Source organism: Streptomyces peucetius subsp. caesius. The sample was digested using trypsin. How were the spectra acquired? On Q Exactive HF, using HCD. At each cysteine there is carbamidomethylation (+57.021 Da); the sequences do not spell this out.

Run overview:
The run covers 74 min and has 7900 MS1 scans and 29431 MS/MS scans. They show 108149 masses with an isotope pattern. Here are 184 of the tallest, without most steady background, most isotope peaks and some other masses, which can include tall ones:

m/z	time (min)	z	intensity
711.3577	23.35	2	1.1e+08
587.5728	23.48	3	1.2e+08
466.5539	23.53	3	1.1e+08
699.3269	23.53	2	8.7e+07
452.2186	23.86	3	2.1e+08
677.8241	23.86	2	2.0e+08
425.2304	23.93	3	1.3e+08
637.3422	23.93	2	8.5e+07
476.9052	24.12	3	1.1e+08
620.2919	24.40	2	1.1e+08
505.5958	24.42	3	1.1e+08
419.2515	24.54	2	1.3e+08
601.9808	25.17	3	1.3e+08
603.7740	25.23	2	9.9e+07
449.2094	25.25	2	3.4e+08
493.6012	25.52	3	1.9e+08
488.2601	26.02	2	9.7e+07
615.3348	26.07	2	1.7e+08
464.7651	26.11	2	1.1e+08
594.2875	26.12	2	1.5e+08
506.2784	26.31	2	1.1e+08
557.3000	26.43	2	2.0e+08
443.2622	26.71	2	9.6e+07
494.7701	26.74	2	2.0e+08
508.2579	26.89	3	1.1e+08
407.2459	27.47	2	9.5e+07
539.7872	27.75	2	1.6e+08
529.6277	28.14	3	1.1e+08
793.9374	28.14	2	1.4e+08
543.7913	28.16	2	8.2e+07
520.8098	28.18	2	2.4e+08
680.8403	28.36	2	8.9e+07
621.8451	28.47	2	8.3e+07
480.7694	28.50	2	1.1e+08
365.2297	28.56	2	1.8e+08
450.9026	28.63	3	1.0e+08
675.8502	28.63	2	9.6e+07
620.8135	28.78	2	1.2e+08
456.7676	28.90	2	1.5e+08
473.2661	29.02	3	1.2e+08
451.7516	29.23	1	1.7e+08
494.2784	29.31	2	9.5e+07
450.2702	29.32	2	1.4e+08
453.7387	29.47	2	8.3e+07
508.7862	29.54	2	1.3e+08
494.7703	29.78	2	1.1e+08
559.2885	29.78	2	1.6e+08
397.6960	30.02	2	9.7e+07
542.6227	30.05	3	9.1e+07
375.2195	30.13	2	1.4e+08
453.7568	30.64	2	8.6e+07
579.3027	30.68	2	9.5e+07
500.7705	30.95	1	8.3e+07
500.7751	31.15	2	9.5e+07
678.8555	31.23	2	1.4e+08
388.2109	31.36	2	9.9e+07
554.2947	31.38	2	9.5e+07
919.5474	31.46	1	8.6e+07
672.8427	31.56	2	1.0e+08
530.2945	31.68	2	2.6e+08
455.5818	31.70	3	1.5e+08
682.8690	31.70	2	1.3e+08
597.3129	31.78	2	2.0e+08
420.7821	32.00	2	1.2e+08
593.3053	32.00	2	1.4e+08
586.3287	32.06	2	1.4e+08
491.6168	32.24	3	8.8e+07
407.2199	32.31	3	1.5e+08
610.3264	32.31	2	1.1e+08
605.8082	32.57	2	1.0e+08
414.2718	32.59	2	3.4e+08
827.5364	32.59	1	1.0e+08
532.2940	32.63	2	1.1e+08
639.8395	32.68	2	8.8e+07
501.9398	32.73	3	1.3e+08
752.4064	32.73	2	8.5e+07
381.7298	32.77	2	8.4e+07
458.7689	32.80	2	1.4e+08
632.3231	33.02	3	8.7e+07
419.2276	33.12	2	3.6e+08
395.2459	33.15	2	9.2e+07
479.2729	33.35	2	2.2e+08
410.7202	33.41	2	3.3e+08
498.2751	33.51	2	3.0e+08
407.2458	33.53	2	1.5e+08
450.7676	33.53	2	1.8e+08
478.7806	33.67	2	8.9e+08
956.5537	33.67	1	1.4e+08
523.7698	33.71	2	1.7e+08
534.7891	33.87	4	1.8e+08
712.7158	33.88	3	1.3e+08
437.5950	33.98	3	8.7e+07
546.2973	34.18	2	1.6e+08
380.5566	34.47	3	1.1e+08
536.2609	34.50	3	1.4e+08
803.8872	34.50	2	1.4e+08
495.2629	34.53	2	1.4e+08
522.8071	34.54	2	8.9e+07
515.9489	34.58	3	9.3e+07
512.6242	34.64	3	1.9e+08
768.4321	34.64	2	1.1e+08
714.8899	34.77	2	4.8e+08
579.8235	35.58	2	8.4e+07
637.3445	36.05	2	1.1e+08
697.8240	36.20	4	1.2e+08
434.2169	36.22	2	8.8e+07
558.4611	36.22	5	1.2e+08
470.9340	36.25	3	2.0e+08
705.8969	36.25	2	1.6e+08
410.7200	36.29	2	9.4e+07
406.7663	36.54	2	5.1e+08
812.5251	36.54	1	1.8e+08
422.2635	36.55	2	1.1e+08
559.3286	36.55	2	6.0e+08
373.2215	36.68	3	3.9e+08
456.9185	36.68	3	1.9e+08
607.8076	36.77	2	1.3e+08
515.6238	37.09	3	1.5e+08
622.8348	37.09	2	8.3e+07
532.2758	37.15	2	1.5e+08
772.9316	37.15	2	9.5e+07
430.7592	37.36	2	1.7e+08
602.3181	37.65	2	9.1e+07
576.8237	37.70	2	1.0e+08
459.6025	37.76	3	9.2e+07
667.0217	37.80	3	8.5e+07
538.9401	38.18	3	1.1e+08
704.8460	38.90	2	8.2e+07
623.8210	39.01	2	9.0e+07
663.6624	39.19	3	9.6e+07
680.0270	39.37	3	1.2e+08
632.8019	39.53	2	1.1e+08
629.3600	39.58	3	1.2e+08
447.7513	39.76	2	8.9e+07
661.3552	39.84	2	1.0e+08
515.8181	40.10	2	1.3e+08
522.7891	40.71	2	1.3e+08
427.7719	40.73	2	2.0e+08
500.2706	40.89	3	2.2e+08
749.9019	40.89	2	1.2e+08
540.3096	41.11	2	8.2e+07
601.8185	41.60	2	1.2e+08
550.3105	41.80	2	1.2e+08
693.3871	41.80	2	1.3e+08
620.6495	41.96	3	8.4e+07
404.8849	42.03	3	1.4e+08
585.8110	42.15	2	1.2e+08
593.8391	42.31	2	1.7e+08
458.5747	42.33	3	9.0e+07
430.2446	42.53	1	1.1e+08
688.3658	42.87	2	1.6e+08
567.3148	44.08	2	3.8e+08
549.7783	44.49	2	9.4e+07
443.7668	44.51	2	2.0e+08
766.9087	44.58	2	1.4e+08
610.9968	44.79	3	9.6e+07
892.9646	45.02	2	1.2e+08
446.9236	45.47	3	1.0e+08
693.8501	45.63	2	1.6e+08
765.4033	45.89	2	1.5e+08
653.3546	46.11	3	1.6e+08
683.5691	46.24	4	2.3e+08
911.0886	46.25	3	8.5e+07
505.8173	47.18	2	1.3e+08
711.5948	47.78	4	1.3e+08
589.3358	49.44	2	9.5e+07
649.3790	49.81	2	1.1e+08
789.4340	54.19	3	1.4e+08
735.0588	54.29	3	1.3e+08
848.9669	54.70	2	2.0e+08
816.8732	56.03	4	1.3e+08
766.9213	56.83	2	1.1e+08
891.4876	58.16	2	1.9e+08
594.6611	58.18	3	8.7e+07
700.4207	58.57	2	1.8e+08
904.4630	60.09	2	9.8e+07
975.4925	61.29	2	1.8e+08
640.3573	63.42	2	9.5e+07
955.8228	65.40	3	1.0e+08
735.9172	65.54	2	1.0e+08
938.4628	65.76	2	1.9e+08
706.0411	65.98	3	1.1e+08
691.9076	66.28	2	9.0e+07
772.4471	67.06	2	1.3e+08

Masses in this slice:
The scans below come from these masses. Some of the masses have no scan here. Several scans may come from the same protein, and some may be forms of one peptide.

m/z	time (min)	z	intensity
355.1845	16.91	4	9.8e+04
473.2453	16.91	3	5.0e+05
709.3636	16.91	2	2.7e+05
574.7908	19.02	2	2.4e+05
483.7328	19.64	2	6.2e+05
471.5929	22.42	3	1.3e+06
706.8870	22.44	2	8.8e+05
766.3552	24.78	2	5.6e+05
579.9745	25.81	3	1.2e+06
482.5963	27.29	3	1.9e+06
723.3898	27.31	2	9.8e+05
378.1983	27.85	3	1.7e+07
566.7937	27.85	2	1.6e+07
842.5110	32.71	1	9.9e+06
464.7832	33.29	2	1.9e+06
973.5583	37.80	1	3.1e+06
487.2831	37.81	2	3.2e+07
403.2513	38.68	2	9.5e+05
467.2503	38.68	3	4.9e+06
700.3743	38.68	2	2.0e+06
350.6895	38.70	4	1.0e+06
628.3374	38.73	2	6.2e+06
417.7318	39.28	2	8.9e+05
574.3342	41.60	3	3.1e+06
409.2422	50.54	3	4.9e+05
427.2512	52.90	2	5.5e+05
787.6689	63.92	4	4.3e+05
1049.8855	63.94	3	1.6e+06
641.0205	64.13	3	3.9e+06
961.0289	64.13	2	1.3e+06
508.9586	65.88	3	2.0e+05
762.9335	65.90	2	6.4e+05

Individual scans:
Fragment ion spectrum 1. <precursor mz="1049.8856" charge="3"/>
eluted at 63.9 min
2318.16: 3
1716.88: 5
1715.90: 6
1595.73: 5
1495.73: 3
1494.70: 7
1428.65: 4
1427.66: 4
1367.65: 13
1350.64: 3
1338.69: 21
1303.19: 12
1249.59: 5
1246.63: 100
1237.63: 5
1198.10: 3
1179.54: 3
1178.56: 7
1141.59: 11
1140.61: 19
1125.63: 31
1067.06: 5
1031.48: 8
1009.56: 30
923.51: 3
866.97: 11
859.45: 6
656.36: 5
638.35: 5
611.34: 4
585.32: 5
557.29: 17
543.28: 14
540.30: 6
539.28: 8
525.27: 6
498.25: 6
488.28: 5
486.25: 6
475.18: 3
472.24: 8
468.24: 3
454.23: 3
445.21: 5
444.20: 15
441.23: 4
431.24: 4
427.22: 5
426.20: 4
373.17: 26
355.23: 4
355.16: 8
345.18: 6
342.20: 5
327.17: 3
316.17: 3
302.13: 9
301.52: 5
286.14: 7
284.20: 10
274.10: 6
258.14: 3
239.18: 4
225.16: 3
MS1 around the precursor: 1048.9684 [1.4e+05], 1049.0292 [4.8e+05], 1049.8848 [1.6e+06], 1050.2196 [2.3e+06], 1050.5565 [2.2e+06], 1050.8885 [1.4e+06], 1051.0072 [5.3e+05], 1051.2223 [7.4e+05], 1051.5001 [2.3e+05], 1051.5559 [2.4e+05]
Suggested sequence: VASDVALPDFDATLPAAPRDPVALQELAER
Chance of being right: 90%
Peak identities:
258.14	b_3
274.10	int ASD
284.20	int VAL
286.14	int DVA
302.13	int SDV
345.18	a_4
355.16	b_4-H2O
373.17	b_4
454.23	b_5-H2O
472.24	b_5
475.18	int PDFD
488.28	y_4
525.27	b_6-H2O
543.28	b_6
638.35	b_7-H2O
656.36	b_7
866.97	y_16^2+
923.51	y_17^2+
1009.56	y_19^2+
1067.06	y_20^2+
1125.63	y_10
1140.61	y_21^2+
1198.10	y_22^2+
1237.63	y_23-H2O^2+
1246.63	y_23^2+
1303.19	y_24^2+
1338.69	y_25^2+
1715.90	y_16-NH3

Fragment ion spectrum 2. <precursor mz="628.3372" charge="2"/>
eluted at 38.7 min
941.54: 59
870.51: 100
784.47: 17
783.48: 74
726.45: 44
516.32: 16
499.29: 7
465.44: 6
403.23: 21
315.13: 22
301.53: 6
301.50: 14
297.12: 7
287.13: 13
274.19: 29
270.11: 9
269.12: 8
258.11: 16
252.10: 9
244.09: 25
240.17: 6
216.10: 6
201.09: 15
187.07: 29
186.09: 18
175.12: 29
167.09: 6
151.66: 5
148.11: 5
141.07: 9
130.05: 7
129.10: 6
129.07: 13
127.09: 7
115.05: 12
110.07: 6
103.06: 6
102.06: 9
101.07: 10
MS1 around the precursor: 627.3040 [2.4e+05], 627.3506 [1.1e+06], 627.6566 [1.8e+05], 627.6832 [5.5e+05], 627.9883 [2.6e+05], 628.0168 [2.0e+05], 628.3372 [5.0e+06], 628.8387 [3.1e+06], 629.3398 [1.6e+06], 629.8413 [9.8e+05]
Suggested sequence: AGGEASGPLLEVR
Chance of being right: 99%
Peak identities:
101.07	a_2
102.06	imm(E)
115.05	int GG
129.07	b_2
175.12	y_1
186.09	b_3
187.07	int GE
201.09	int EA
216.10	int ASG
244.09	int GGE
258.11	int GEA
274.19	y_2
287.13	a_4
297.12	b_4-H2O
315.13	b_4
403.23	y_3
516.32	y_4
726.45	y_6
783.48	y_7
870.51	y_8
941.54	y_9

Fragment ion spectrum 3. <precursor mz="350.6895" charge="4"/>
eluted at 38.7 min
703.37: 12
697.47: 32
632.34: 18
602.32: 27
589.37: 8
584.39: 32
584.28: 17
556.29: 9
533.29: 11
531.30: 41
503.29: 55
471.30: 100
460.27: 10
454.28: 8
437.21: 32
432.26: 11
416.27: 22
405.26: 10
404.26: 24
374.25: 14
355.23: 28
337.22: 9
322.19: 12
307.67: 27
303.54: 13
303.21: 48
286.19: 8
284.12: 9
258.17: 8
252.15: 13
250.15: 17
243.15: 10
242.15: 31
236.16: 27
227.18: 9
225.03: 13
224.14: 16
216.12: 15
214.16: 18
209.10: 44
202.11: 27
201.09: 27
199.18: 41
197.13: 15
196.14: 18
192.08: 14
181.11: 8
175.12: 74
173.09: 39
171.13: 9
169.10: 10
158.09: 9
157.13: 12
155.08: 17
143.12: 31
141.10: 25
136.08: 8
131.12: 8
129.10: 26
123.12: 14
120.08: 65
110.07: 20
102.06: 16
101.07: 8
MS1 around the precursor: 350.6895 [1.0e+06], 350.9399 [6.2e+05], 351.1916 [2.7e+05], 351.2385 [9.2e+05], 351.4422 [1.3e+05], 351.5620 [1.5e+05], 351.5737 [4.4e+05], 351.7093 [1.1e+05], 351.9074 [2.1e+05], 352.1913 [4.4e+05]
Suggested sequence: AHLDFLAEAEKR
Chance of being right: 99%
Peak identities:
102.06	imm(E)
110.07	imm(H)
120.08	imm(F)
158.09	y_1-NH3
175.12	y_1
181.11	a_2
209.10	b_2
243.15	y_4-H2O^2+
252.15	y_4^2+
286.19	y_2-NH3
303.21	y_2
307.67	y_5-H2O^2+
322.19	b_3
432.26	y_3
437.21	b_4
503.29	y_4
556.29	a_5
584.28	b_5
632.34	y_5
703.37	y_6

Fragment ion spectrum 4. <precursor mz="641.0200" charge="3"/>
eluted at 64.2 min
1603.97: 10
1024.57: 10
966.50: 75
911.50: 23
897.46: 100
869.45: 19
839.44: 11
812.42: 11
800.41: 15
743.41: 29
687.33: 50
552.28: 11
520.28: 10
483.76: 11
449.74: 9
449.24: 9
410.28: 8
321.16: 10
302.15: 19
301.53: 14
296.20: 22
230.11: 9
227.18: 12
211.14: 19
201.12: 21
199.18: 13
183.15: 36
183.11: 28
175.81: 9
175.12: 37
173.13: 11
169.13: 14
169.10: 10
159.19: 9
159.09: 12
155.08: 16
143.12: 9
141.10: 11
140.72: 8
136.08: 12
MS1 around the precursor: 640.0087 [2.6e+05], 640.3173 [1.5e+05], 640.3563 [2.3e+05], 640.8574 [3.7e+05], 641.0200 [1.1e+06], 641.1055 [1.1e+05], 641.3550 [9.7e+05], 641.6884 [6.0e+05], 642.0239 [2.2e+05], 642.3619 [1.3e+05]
Suggested sequence: KLLEQMPAIPLWYYR
Chance of being right: 90%
Peak identities:
136.08	imm(Y)
141.10	int PA-CO
159.09	imm(W)
169.10	int PA
169.13	b_3-H2O^2+
175.12	y_1
183.15	int IP-CO
199.18	int LL-CO
211.14	int IP
227.18	int LL
321.16	y_2-NH3
449.24	y_6^2+
449.74	y_6^2+ M+1
687.33	y_4
743.41	b_6
800.41	y_5
897.46	y_6
911.50	b_8

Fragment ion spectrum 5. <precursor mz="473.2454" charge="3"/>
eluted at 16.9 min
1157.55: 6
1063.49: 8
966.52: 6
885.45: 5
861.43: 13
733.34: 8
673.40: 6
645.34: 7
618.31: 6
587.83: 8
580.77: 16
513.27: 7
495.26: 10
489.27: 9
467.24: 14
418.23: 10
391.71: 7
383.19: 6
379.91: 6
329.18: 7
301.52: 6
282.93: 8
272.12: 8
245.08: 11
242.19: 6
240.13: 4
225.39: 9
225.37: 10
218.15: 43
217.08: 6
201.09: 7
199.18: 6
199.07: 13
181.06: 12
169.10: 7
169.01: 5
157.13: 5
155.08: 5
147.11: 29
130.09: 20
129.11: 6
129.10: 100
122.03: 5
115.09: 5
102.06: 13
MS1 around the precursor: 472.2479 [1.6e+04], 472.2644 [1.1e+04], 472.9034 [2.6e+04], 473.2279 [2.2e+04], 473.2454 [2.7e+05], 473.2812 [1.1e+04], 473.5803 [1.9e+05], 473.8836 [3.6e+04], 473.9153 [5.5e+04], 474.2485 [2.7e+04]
Suggested sequence: EDALKKDEAAEAK
Chance of being right: 99%
Peak identities:
102.06	a_1
129.10	y_1-H2O
130.09	y_1-NH3
147.11	y_1
201.09	int EA
217.08	a_2
218.15	y_2
242.19	int LK
245.08	b_2
272.12	int EAA
329.18	y_3-H2O
391.71	b_7-H2O^2+
418.23	y_4
467.24	prec-H2O^3+
489.27	y_5
495.26	y_9^2+
618.31	y_6
733.34	y_7
861.43	y_8

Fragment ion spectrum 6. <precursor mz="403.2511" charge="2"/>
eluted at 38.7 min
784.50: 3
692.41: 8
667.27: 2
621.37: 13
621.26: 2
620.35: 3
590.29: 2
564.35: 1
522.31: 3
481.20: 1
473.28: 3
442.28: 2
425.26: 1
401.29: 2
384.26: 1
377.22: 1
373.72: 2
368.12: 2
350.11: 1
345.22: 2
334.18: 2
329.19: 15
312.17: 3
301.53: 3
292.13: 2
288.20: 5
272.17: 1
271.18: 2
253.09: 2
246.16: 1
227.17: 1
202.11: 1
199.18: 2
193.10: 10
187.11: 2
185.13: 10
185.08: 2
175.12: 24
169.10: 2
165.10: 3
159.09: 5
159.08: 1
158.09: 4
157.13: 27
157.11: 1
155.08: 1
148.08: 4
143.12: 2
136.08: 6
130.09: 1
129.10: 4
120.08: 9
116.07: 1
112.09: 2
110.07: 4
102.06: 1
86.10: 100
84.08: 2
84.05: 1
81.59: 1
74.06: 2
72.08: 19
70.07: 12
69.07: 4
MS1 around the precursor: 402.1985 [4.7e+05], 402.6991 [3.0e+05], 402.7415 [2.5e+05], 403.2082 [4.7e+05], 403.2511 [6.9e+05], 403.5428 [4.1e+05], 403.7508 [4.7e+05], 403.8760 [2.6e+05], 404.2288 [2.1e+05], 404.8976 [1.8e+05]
Suggested sequence: IAGYLLR
Chance of being right: 90%
Not ruled out: LAGYLLR (10%)
I/L variants: identical fragment masses.
Peak identities, assuming the first:
86.10	imm(L/I)
112.09	imm(R-NH3)
136.08	imm(Y)
157.13	a_2
158.09	y_1-NH3
175.12	y_1
185.13	b_2
199.18	int LL-CO
227.17	int LL
271.18	y_2-NH3
288.20	y_2
292.13	int AGY
334.18	int GYL
384.26	y_3-NH3
401.29	y_3
564.35	y_4
621.37	y_5
692.41	y_6
Likely also present: HDDLADVIPGR [z=3] - b_2 253.09, y_3 329.19, b_3 368.12, y_4 442.28, b_4 481.20, b_6 667.27

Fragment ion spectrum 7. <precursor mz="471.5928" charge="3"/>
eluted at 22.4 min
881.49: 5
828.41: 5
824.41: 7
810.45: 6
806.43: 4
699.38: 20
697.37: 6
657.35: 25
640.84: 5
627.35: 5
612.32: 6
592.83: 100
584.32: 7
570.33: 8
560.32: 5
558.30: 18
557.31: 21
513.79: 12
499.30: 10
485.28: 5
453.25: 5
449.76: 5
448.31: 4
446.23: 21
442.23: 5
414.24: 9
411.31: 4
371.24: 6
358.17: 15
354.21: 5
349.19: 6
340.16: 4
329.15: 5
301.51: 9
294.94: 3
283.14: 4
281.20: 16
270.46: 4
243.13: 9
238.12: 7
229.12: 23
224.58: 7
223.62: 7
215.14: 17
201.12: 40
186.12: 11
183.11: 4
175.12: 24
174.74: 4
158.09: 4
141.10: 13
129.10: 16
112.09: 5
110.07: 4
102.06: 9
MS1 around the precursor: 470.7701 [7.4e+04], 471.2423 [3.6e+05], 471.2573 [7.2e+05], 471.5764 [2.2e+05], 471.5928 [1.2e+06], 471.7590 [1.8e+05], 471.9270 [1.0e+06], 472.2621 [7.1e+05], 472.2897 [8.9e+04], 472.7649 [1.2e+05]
Suggested sequence: VEASGAALRPASGAR
Chance of being right: 99%
From: Type VII secretion protein EccE (eccE, A0ABY6ICL6)
Peak identities:
102.06	imm(E)
112.09	imm(R-NH3)
158.09	y_1-NH3
175.12	y_1
201.12	a_2
229.12	b_2
349.19	y_7-NH3^2+
414.24	y_8^2+
449.76	y_9^2+
485.28	y_10^2+
513.79	y_11^2+
557.31	y_12^2+
558.30	y_6
584.32	y_13-NH3^2+
592.83	y_13^2+
657.35	y_14^2+
697.37	y_7-NH3
810.45	y_8-NH3
881.49	y_9-NH3

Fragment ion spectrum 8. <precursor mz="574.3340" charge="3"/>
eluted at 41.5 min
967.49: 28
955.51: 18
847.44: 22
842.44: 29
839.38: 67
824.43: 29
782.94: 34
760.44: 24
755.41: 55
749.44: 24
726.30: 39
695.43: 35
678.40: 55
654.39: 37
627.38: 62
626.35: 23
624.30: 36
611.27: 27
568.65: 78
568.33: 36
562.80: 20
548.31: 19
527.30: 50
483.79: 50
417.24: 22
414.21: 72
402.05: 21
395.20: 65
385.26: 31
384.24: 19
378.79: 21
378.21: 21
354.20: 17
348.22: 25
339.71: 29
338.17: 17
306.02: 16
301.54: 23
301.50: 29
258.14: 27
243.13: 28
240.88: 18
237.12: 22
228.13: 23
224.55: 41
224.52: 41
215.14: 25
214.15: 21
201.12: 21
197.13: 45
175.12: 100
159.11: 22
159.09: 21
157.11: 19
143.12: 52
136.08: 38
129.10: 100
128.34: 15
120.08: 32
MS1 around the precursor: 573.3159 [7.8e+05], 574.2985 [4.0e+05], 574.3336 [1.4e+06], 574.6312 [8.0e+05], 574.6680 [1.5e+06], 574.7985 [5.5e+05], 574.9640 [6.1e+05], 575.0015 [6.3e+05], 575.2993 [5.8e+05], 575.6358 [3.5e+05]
Suggested sequence: RAADLVESLAPGRPLR
Chance of being right: 99%
Peak identities:
157.11	y_1-H2O
175.12	y_1
201.12	int SL
339.71	y_6-NH3^2+
348.22	y_6^2+
378.21	b_7^2+
385.26	y_3
414.21	b_4
483.79	y_9^2+
527.30	b_5
548.31	y_10^2+
568.33	prec-H2O^3+
568.65	prec-NH3^3+
626.35	b_6
654.39	y_12^2+
678.40	y_6-NH3
695.43	y_6
749.44	y_7-NH3
755.41	b_7
782.94	y_15^2+
824.43	b_8-H2O
842.44	b_8
955.51	b_9
Likely also present: QLVEDGIKLDTDGYR [z=3] - y_3 395.20, y_5 611.27, y_6 726.30, y_7 839.38

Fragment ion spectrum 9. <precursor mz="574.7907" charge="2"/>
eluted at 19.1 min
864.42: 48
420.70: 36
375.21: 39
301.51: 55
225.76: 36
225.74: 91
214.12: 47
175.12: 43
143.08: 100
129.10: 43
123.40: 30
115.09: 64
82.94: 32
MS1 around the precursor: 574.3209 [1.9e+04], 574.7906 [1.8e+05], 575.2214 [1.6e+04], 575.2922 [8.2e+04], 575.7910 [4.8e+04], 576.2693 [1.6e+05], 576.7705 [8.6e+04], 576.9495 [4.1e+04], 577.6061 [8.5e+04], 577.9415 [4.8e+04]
Suggested sequence: AAAADAM(+15.99)DKLR
Chance of being right: 99%
Peak identities:
115.09	a_2
143.08	b_2
175.12	y_1
214.12	b_3
375.21	y_6^2+
864.42	y_7

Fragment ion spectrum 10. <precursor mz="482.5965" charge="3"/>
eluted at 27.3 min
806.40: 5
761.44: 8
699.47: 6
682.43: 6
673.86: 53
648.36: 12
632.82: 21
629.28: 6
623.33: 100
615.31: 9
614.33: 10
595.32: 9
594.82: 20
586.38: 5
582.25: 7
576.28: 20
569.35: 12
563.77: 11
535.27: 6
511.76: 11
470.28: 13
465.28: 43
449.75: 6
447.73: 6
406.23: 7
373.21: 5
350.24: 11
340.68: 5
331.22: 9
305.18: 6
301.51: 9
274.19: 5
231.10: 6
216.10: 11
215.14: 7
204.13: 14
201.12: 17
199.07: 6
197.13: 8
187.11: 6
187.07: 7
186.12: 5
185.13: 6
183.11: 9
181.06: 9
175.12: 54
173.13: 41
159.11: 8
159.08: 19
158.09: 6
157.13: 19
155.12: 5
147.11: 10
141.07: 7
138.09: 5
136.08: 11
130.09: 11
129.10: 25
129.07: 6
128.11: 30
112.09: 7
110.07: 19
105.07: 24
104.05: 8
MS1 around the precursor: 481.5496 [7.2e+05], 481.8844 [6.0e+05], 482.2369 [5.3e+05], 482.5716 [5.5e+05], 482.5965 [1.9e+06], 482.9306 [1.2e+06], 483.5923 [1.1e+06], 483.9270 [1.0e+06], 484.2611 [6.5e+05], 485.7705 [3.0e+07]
Suggested sequence: VTGGSDTELVGVRR
Chance of being right: 99%
From: Type VII secretion protein EccE (eccE, A0ABY6ICL6)
Peak identities:
112.09	imm(R-NH3)
141.07	int TG-H2O
158.09	y_1-NH3
159.08	int TG
173.13	a_2
175.12	y_1
183.11	b_2-H2O
201.12	b_2
216.10	int TGG
231.10	int TE
331.22	y_2
350.24	y_6^2+
465.28	y_8^2+
470.28	y_4-NH3
569.35	y_5-NH3
586.38	y_5
594.82	y_11^2+
614.33	y_12-H2O^2+
623.33	y_12^2+
673.86	y_13^2+
682.43	y_6-NH3
699.47	y_6

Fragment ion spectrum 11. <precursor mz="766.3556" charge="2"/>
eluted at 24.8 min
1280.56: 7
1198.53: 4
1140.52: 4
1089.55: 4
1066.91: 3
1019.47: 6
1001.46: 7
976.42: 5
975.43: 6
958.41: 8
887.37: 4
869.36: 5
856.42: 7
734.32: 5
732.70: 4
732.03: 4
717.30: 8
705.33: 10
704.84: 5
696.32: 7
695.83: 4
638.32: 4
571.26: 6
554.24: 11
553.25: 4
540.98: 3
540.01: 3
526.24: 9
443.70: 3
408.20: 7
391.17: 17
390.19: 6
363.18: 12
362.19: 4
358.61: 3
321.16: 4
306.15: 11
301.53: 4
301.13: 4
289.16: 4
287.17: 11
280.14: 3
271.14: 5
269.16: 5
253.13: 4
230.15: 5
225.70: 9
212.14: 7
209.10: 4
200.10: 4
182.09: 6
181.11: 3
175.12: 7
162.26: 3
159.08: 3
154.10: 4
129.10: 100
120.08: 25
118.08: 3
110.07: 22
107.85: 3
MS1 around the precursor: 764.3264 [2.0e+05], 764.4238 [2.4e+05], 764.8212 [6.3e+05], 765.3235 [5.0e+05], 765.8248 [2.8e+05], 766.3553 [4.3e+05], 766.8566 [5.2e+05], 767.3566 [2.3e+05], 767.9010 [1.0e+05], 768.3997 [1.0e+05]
Suggested sequence: not identified

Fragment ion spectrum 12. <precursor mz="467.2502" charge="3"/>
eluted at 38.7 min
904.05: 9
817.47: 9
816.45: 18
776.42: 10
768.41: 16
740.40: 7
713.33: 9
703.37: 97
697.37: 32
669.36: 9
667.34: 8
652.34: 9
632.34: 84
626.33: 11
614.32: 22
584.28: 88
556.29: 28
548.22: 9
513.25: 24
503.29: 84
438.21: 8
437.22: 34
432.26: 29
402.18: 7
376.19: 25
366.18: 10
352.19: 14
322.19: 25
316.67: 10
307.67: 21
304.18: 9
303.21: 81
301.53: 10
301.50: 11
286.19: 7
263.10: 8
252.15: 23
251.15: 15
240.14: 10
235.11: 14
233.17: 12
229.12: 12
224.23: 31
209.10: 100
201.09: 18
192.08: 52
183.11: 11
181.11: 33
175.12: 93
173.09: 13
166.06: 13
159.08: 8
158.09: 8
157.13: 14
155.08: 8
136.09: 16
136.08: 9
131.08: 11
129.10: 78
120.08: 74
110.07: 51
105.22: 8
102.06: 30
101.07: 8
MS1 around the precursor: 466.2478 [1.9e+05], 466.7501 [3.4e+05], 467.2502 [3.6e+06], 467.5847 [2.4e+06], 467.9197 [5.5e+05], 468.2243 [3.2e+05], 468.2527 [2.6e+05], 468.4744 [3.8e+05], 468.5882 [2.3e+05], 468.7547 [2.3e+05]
The same neutral mass as scan 3, in a different charge state and at about the same time. Shared peaks include scan 3's b_5, y_1, y_2, y_3, y_4, y_4^2+, y_5 and y_6.
Suggested sequence: AHLDFLAEAEKR
Chance of being right: 99%
Peak identities:
102.06	imm(E)
110.07	imm(H)
120.08	imm(F)
158.09	y_1-NH3
173.09	int AE-CO
175.12	y_1
181.11	a_2
201.09	int AE
209.10	b_2
229.12	int LD
235.11	int DF-CO
251.15	int HL
252.15	y_4^2+
263.10	int DF
286.19	y_2-NH3
303.21	y_2
304.18	b_3-H2O
307.67	y_5-H2O^2+
316.67	y_5^2+
322.19	b_3
352.19	y_6^2+
366.18	int HLD
376.19	int LDF
432.26	y_3
437.22	b_4
503.29	y_4
513.25	int HLDF
556.29	a_5
584.28	b_5
614.32	y_5-H2O
632.34	y_5
697.37	b_6
703.37	y_6
768.41	b_7
816.45	y_7

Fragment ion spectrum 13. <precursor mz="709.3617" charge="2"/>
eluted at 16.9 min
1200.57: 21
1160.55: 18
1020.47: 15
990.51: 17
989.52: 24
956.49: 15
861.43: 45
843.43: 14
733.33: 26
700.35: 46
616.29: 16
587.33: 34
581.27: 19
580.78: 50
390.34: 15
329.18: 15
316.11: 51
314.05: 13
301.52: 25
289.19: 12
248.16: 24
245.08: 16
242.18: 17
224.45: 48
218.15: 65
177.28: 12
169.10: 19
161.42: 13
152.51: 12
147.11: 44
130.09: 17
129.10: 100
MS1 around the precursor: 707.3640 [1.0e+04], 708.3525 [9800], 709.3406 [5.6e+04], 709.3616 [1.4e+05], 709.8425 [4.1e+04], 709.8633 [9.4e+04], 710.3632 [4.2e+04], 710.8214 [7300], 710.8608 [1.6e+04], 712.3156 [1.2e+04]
The same neutral mass as scan 5, at another charge and at about the same time. The peaks in common include scan 5's b_2, y_1, y_2, y_7 and y_8.
Suggested sequence: EDALKKDEAAEAK
Chance of being right: 99%
Peak identities:
129.10	y_1-H2O
130.09	y_1-NH3
147.11	y_1
218.15	y_2
242.18	int LK
245.08	b_2
316.11	b_3
329.18	y_3-H2O
587.33	y_11^2+
700.35	prec-H2O^2+
733.33	y_7
843.43	y_8-H2O
861.43	y_8
989.52	y_9
1200.57	b_11

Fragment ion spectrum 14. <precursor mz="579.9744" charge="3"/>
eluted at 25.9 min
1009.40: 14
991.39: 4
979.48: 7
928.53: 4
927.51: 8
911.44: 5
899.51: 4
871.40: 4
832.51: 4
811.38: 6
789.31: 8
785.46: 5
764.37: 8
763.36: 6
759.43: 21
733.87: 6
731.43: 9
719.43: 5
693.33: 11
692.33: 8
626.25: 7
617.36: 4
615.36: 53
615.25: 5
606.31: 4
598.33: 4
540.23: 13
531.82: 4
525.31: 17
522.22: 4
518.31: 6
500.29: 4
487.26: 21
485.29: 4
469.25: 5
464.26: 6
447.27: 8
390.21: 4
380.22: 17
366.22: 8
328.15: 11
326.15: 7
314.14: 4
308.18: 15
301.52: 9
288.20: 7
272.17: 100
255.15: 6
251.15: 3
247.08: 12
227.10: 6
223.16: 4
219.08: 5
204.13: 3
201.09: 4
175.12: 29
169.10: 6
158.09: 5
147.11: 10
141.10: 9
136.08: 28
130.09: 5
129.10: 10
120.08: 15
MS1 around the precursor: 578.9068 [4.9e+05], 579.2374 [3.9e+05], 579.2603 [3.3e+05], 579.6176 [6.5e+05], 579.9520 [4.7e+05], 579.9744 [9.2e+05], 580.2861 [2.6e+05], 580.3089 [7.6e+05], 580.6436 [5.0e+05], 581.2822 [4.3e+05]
Suggested sequence: SRIPAPHPAPETPDPR
Chance of being right: 90%
Peak identities:
158.09	y_1-NH3
175.12	y_1
255.15	y_2-NH3
272.17	y_2
314.14	int TPD
328.15	int PET
380.22	b_7^2+
464.26	b_9^2+
525.31	b_5
731.43	a_7
733.87	b_14^2+
759.43	b_7
811.38	y_7
927.51	b_9
979.48	y_9
Likely also present: GTHSGADYYGIPASGRK [z=3] - y_1 147.11, y_4 447.27, y_5 518.31, y_6 615.36, b_7 626.25, y_8 785.46, b_8 789.31, b_10 1009.40

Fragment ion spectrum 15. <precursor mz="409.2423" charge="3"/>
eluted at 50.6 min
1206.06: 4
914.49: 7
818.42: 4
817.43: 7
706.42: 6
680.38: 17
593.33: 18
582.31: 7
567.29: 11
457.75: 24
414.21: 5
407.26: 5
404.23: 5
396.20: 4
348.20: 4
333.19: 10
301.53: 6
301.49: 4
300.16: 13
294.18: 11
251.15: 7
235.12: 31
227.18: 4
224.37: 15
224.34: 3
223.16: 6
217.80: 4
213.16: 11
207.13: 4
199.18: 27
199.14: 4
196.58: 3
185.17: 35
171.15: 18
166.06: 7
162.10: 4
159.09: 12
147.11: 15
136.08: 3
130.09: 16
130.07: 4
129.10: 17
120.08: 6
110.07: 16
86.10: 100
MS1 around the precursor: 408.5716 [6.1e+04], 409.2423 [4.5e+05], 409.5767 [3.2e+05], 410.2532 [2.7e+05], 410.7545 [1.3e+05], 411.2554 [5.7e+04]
Suggested sequence: LVVPHLYAWK
Chance of being right: 99%
From: Sulfite oxidase-like oxidoreductase (OGH68_09255, A0ABY6I734)
Peak identities:
86.10	imm(L/I)
110.07	imm(H)
129.10	y_1-H2O
130.09	y_1-NH3
136.08	imm(Y)
147.11	y_1
159.09	imm(W)
171.15	int VV-CO
185.17	a_2
199.14	int VV
207.13	int PH-CO
213.16	b_2
223.16	int HL-CO
235.12	int PH
251.15	int HL
333.19	y_2
404.23	y_3
414.21	int HLY
457.75	y_7^2+
567.29	y_4
582.31	int PHLYA
680.38	y_5
817.43	y_6
914.49	y_7

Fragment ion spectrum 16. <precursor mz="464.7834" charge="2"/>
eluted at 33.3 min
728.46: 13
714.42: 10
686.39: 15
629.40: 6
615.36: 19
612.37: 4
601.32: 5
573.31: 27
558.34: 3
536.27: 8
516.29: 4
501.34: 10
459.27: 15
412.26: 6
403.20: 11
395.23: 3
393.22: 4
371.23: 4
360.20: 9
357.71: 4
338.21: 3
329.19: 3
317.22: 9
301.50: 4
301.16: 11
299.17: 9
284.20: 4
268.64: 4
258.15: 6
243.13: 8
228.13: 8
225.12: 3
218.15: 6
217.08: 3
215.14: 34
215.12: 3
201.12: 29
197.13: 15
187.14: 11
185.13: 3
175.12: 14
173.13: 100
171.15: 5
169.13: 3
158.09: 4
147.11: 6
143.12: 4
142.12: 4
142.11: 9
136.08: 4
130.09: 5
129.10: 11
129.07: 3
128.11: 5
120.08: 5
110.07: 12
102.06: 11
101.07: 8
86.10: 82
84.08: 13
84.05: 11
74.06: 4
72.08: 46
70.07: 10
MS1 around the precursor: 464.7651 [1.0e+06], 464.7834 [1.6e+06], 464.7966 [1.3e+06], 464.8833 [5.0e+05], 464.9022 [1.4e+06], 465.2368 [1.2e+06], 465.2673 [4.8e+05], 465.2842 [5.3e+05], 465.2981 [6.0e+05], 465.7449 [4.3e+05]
Suggested sequence: LTVGVVGAGR
Chance of being right: 99%
From: DUF2520 domain-containing protein (OGH68_20525, A0ABY6ICD2)
Peak identities:
72.08	imm(V)
74.06	imm(T)
86.10	imm(L/I)
158.09	y_1-NH3
175.12	y_1
187.14	a_2
197.13	b_2-H2O
215.12	y_2-NH3
215.14	b_2
228.13	int VGA
258.15	int TVG
360.20	y_4
371.23	b_4
459.27	y_5
558.34	y_6
615.36	y_7
714.42	y_8
Likely also present: TVVQAIVAK [z=2] - y_1 147.11, b_2 201.12, y_2 218.15, y_3 317.22, y_5 501.34, b_6 612.37, y_6 629.40, y_7 728.46

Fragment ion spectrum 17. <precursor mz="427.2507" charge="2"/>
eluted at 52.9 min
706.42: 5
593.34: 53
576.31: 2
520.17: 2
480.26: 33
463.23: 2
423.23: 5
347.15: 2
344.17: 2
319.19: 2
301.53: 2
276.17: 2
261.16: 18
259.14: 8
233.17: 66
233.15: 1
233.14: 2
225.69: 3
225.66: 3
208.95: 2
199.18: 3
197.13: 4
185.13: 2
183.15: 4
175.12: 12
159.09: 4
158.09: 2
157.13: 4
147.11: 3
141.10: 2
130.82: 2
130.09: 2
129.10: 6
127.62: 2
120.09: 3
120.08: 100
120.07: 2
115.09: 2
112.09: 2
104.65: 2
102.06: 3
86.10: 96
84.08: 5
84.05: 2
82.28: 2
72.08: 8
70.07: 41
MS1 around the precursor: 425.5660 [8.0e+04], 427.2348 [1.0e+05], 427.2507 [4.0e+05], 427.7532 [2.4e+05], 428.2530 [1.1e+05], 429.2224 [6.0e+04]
Suggested sequence: FLLGFTR
Chance of being right: 99%
Peak identities:
86.10	imm(L/I)
112.09	imm(R-NH3)
120.08	imm(F)
158.09	y_1-NH3
175.12	y_1
233.17	a_2
259.14	y_2-NH3
261.16	b_2
276.17	y_2
423.23	y_3
463.23	y_4-NH3
480.26	y_4
576.31	y_5-NH3
593.34	y_5
706.42	y_6

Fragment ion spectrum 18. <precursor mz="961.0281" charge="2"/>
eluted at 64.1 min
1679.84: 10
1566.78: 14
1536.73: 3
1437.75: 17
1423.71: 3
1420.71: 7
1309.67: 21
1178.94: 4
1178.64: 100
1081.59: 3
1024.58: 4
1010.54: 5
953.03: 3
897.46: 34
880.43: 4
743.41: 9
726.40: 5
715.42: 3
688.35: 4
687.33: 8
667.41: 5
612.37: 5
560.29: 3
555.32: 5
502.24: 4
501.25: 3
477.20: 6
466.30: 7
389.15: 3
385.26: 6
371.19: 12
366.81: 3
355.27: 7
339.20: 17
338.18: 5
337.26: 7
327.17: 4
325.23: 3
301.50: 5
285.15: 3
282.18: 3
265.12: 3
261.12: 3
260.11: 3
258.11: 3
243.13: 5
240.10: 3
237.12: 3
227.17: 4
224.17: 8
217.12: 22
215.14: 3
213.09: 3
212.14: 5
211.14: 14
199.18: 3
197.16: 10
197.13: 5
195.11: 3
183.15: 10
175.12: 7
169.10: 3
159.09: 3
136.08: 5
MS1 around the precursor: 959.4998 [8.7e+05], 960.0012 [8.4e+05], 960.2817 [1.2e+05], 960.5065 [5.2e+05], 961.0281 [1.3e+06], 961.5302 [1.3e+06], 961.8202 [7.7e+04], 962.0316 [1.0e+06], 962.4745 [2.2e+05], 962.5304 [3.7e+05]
Same neutral mass as scan 4, at another charge and at about the same time. Recurring here: that scan's b_6, y_1, y_4 and y_6.
Suggested sequence: KLLEQMPAIPLWYYR
Chance of being right: 99%
Peak identities:
136.08	imm(Y)
159.09	imm(W)
169.10	int PA
175.12	y_1
183.15	int IP-CO
199.18	int LL-CO
211.14	int IP
215.14	int LE-CO
227.17	int LL
240.10	int EQ-H2O
243.13	int LE
258.11	int EQ
260.11	int QM
282.18	int PAI
337.26	b_3-H2O
338.18	y_2
355.27	b_3
371.19	int LEQ
389.15	int EQM
466.30	b_4-H2O
501.25	y_3
560.29	int PLWY
612.37	b_5
687.33	y_4
715.42	a_6
726.40	b_6-NH3
743.41	b_6
880.43	y_6-NH3
897.46	y_6
1010.54	y_7
1024.58	b_9
1081.59	y_8
1178.64	y_9
1309.67	y_10
1420.71	y_11-NH3
1437.75	y_11
1566.78	y_12
1679.84	y_13

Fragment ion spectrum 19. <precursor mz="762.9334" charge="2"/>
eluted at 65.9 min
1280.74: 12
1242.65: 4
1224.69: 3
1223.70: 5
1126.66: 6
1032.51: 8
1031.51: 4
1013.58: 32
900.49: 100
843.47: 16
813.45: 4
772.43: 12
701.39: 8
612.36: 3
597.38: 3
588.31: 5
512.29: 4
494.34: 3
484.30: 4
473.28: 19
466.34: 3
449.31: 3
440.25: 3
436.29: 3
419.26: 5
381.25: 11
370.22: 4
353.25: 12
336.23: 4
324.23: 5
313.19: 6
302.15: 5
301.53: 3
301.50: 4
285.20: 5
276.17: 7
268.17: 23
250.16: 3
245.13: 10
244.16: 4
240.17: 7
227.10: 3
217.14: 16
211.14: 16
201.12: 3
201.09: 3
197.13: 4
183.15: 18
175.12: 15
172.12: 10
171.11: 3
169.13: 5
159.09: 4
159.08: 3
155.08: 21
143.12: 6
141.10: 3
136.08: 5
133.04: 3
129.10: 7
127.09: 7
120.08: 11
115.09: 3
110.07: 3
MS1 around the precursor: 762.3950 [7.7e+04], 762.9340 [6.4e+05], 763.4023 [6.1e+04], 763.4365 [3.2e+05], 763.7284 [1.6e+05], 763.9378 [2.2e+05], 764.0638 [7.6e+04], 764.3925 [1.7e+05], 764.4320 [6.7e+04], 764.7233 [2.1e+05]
Suggested sequence: MLGPLLGAALDNALR
Chance of being right: 99%
From: DUF2520 domain-containing protein (OGH68_20525, A0ABY6ICD2)
Peak identities:
127.09	int GP-CO
143.12	int LG-CO
155.08	int GP
171.11	int LG
175.12	y_1
183.15	int PL-CO
211.14	int PL
217.14	a_2
245.13	b_2
268.17	int LGP
302.15	b_3
324.23	int PLL
381.25	int LGPL
473.28	y_4
484.30	a_5
512.29	b_5
588.31	y_5
612.36	y_12^2+
701.39	y_6
772.43	y_7
843.47	y_8
900.49	y_9
1013.58	y_10
1126.66	y_11
1223.70	y_12
1280.74	y_13

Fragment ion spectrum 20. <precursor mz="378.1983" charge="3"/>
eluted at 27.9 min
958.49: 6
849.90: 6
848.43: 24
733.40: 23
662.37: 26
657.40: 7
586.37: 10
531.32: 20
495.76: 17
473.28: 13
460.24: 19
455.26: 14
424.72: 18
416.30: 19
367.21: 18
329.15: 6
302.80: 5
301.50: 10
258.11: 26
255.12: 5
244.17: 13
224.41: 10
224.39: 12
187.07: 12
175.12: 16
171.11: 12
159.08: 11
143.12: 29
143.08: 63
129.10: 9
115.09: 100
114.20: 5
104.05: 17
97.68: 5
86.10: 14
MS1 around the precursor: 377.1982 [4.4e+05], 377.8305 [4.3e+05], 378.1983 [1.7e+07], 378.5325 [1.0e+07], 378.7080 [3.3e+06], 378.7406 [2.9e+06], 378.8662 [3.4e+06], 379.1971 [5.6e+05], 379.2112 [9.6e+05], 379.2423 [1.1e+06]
Compared with scan 9, the neutral mass is about 15.99 Da lighter. Shared peaks include scan 9's b_2 and y_1. Moved by the same mass, divided by the ion's charge: scan 9's y_6^2+ to 367.21, y_7 to 848.43.
Suggested sequence: AAAADAMDKLR
Chance of being right: 99%
Peak identities:
86.10	imm(L/I)
104.05	imm(M)
115.09	a_2
143.08	b_2
159.08	int AD-CO
175.12	y_1
187.07	int AD
258.11	int AAD
329.15	int AAAD
367.21	y_6^2+
416.30	y_3
424.72	y_7^2+
460.24	y_8^2+
495.76	y_9^2+
531.32	y_4
662.37	y_5
733.40	y_6
848.43	y_7

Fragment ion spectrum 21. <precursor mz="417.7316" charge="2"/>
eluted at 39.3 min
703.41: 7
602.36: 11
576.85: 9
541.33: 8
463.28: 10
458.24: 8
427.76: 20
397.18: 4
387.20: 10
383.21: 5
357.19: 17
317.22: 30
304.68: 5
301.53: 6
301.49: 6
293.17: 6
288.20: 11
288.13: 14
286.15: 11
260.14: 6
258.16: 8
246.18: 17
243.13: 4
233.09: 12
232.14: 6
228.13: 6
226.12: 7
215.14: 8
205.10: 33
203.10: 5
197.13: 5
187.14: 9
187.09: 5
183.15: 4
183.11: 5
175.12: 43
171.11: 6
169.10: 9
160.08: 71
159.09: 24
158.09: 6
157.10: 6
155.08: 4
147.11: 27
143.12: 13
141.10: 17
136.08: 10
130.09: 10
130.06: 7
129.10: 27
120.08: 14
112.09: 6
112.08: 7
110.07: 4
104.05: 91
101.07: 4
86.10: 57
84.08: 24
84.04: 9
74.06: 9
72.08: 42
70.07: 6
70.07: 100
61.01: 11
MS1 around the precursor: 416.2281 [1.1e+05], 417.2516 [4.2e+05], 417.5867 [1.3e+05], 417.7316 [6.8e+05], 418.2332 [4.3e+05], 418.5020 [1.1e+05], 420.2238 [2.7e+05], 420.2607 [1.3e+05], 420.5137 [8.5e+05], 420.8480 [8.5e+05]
Suggested sequence: MTWVAVK
Chance of being right: 75%
From: Type VII secretion protein EccE (eccE, A0ABY6ICL6), if the peptide is right
Peak identities:
72.08	imm(V)
74.06	imm(T)
84.08	imm(K-NH3)
104.05	imm(M)
129.10	y_1-H2O
130.09	y_1-NH3
147.11	y_1
159.09	imm(W)
205.10	a_2
233.09	b_2
246.18	y_2
293.17	y_5-NH3^2+
317.22	y_3
357.19	int WVA
387.20	int TWV
458.24	int TWVA
602.36	y_5
703.41	y_6

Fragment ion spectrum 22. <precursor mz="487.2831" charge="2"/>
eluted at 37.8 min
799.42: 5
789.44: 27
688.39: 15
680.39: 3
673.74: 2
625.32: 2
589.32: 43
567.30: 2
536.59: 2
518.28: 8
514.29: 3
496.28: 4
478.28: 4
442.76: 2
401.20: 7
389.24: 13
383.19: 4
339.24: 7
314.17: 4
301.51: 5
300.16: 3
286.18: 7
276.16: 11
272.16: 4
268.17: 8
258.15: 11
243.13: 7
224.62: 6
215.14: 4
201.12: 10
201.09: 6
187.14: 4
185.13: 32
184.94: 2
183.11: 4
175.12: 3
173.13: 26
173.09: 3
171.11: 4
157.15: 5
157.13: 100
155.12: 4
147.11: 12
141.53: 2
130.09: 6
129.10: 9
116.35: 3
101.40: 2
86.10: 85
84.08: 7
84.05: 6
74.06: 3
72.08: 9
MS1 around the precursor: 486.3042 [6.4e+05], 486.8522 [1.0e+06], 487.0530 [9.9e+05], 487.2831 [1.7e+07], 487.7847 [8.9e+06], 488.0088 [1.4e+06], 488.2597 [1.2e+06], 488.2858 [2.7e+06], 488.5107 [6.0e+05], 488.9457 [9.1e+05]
Suggested sequence: ALTVAELEK
Chance of being right: 99%
Peak identities:
72.08	imm(V)
74.06	imm(T)
84.05	imm(E-H2O)
84.08	imm(K-NH3)
86.10	imm(L/I)
129.10	y_1-H2O
130.09	y_1-NH3
147.11	y_1
157.13	a_2
171.11	int VA
173.09	int AE-CO
173.13	int TV-CO
183.11	int TV-H2O
185.13	b_2
187.14	int LT-CO
201.09	int AE
201.12	int TV
215.14	int LT
243.13	int EL
258.15	y_2-H2O
268.17	b_3-H2O
272.16	int TVA
276.16	y_2
286.18	b_3
300.16	int VAE
314.17	int AEL
389.24	y_3
401.20	int TVAE
442.76	y_8-H2O^2+
478.28	prec-H2O^2+
518.28	y_4
589.32	y_5
688.39	y_6
789.44	y_7

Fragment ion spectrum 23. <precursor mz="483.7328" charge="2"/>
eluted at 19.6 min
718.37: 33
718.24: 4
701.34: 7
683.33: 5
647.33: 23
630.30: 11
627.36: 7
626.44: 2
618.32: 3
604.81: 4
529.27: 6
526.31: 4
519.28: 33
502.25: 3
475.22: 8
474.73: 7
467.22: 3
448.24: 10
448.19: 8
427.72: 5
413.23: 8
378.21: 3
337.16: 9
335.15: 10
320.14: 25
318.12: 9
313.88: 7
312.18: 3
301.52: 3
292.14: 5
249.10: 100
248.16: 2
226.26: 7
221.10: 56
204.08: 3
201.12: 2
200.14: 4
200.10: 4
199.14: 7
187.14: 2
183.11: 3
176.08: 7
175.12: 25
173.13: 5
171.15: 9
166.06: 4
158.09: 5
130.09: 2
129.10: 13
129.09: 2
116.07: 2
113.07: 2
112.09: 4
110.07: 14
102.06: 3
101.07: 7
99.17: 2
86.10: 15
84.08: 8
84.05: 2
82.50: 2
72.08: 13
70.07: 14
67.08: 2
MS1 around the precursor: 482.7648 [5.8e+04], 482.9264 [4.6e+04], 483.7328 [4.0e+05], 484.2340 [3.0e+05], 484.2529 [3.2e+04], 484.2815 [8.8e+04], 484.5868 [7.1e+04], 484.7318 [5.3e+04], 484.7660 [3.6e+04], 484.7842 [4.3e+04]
Suggested sequence: (-17.03)-QHAQALCR
Chance of being right: 99%
Peak identities:
84.05	a_1
86.10	imm(L/I)
101.07	imm(Q)
110.07	imm(H)
112.09	imm(R-NH3)
158.09	y_1-NH3
175.12	y_1
200.10	int AQ
221.10	a_2
249.10	b_2
292.14	a_3
318.12	y_2-NH3
320.14	b_3
335.15	y_2
337.16	int HAQ
448.24	y_3
474.73	prec-H2O^2+
475.22	prec-NH3^2+
502.25	y_4-NH3
519.28	y_4
630.30	y_5-NH3
647.33	y_5
701.34	y_6-NH3
718.37	y_6

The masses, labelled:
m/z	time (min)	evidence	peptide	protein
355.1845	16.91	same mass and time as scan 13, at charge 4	EDALKKDEAAEAK	-
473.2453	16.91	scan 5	EDALKKDEAAEAK	-
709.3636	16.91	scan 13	EDALKKDEAAEAK	-
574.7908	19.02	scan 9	AAAADAM(+15.99)DKLR	-
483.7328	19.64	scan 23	(-17.03)-QHAQALCR	-
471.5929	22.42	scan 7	VEASGAALRPASGAR	eccE
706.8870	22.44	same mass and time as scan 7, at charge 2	VEASGAALRPASGAR	eccE
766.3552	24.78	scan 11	unknown	-
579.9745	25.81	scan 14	SRIPAPHPAPETPDPR	-
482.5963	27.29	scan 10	VTGGSDTELVGVRR	eccE
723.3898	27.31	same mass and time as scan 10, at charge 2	VTGGSDTELVGVRR	eccE
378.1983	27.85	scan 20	AAAADAMDKLR	-
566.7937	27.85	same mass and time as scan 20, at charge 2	AAAADAMDKLR	-
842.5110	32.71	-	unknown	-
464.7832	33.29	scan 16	LTVGVVGAGR	DUF2520 domain-containing protein (A0ABY6ICD2)
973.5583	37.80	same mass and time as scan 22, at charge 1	ALTVAELEK	-
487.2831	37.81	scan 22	ALTVAELEK	-
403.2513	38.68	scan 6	IAGYLLR	-
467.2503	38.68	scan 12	AHLDFLAEAEKR	-
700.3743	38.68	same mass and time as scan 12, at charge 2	AHLDFLAEAEKR	-
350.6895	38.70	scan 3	AHLDFLAEAEKR	-
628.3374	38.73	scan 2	AGGEASGPLLEVR	-
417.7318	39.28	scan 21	MTWVAVK (uncertain)	eccE, if the peptide is right
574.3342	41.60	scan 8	RAADLVESLAPGRPLR	-
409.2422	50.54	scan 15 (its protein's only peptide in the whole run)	LVVPHLYAWK	Sulfite oxidase-like oxidoreductase (A0ABY6I734) (rests on one peptide)
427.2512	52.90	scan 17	FLLGFTR	-
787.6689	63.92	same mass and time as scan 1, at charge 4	VASDVALPDFDATLPAAPRDPVALQELAER	-
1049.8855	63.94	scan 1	VASDVALPDFDATLPAAPRDPVALQELAER	-
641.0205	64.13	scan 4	KLLEQMPAIPLWYYR	-
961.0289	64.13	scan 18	KLLEQMPAIPLWYYR	-
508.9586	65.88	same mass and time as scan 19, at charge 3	MLGPLLGAALDNALR	DUF2520 domain-containing protein (A0ABY6ICD2)
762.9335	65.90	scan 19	MLGPLLGAALDNALR	DUF2520 domain-containing protein (A0ABY6ICD2)

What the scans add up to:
- Scans 7 and 10: 2 peptides of Type VII secretion protein EccE (eccE, A0ABY6ICL6). These scans cover residues 169-183 and 397-410 of its 444 residues. Scan 21 may belong here too.
- Scans 16 and 19: 2 peptides of DUF2520 domain-containing protein (OGH68_20525, A0ABY6ICD2). These scans cover residues 19-28 and 221-235 of its 305 residues.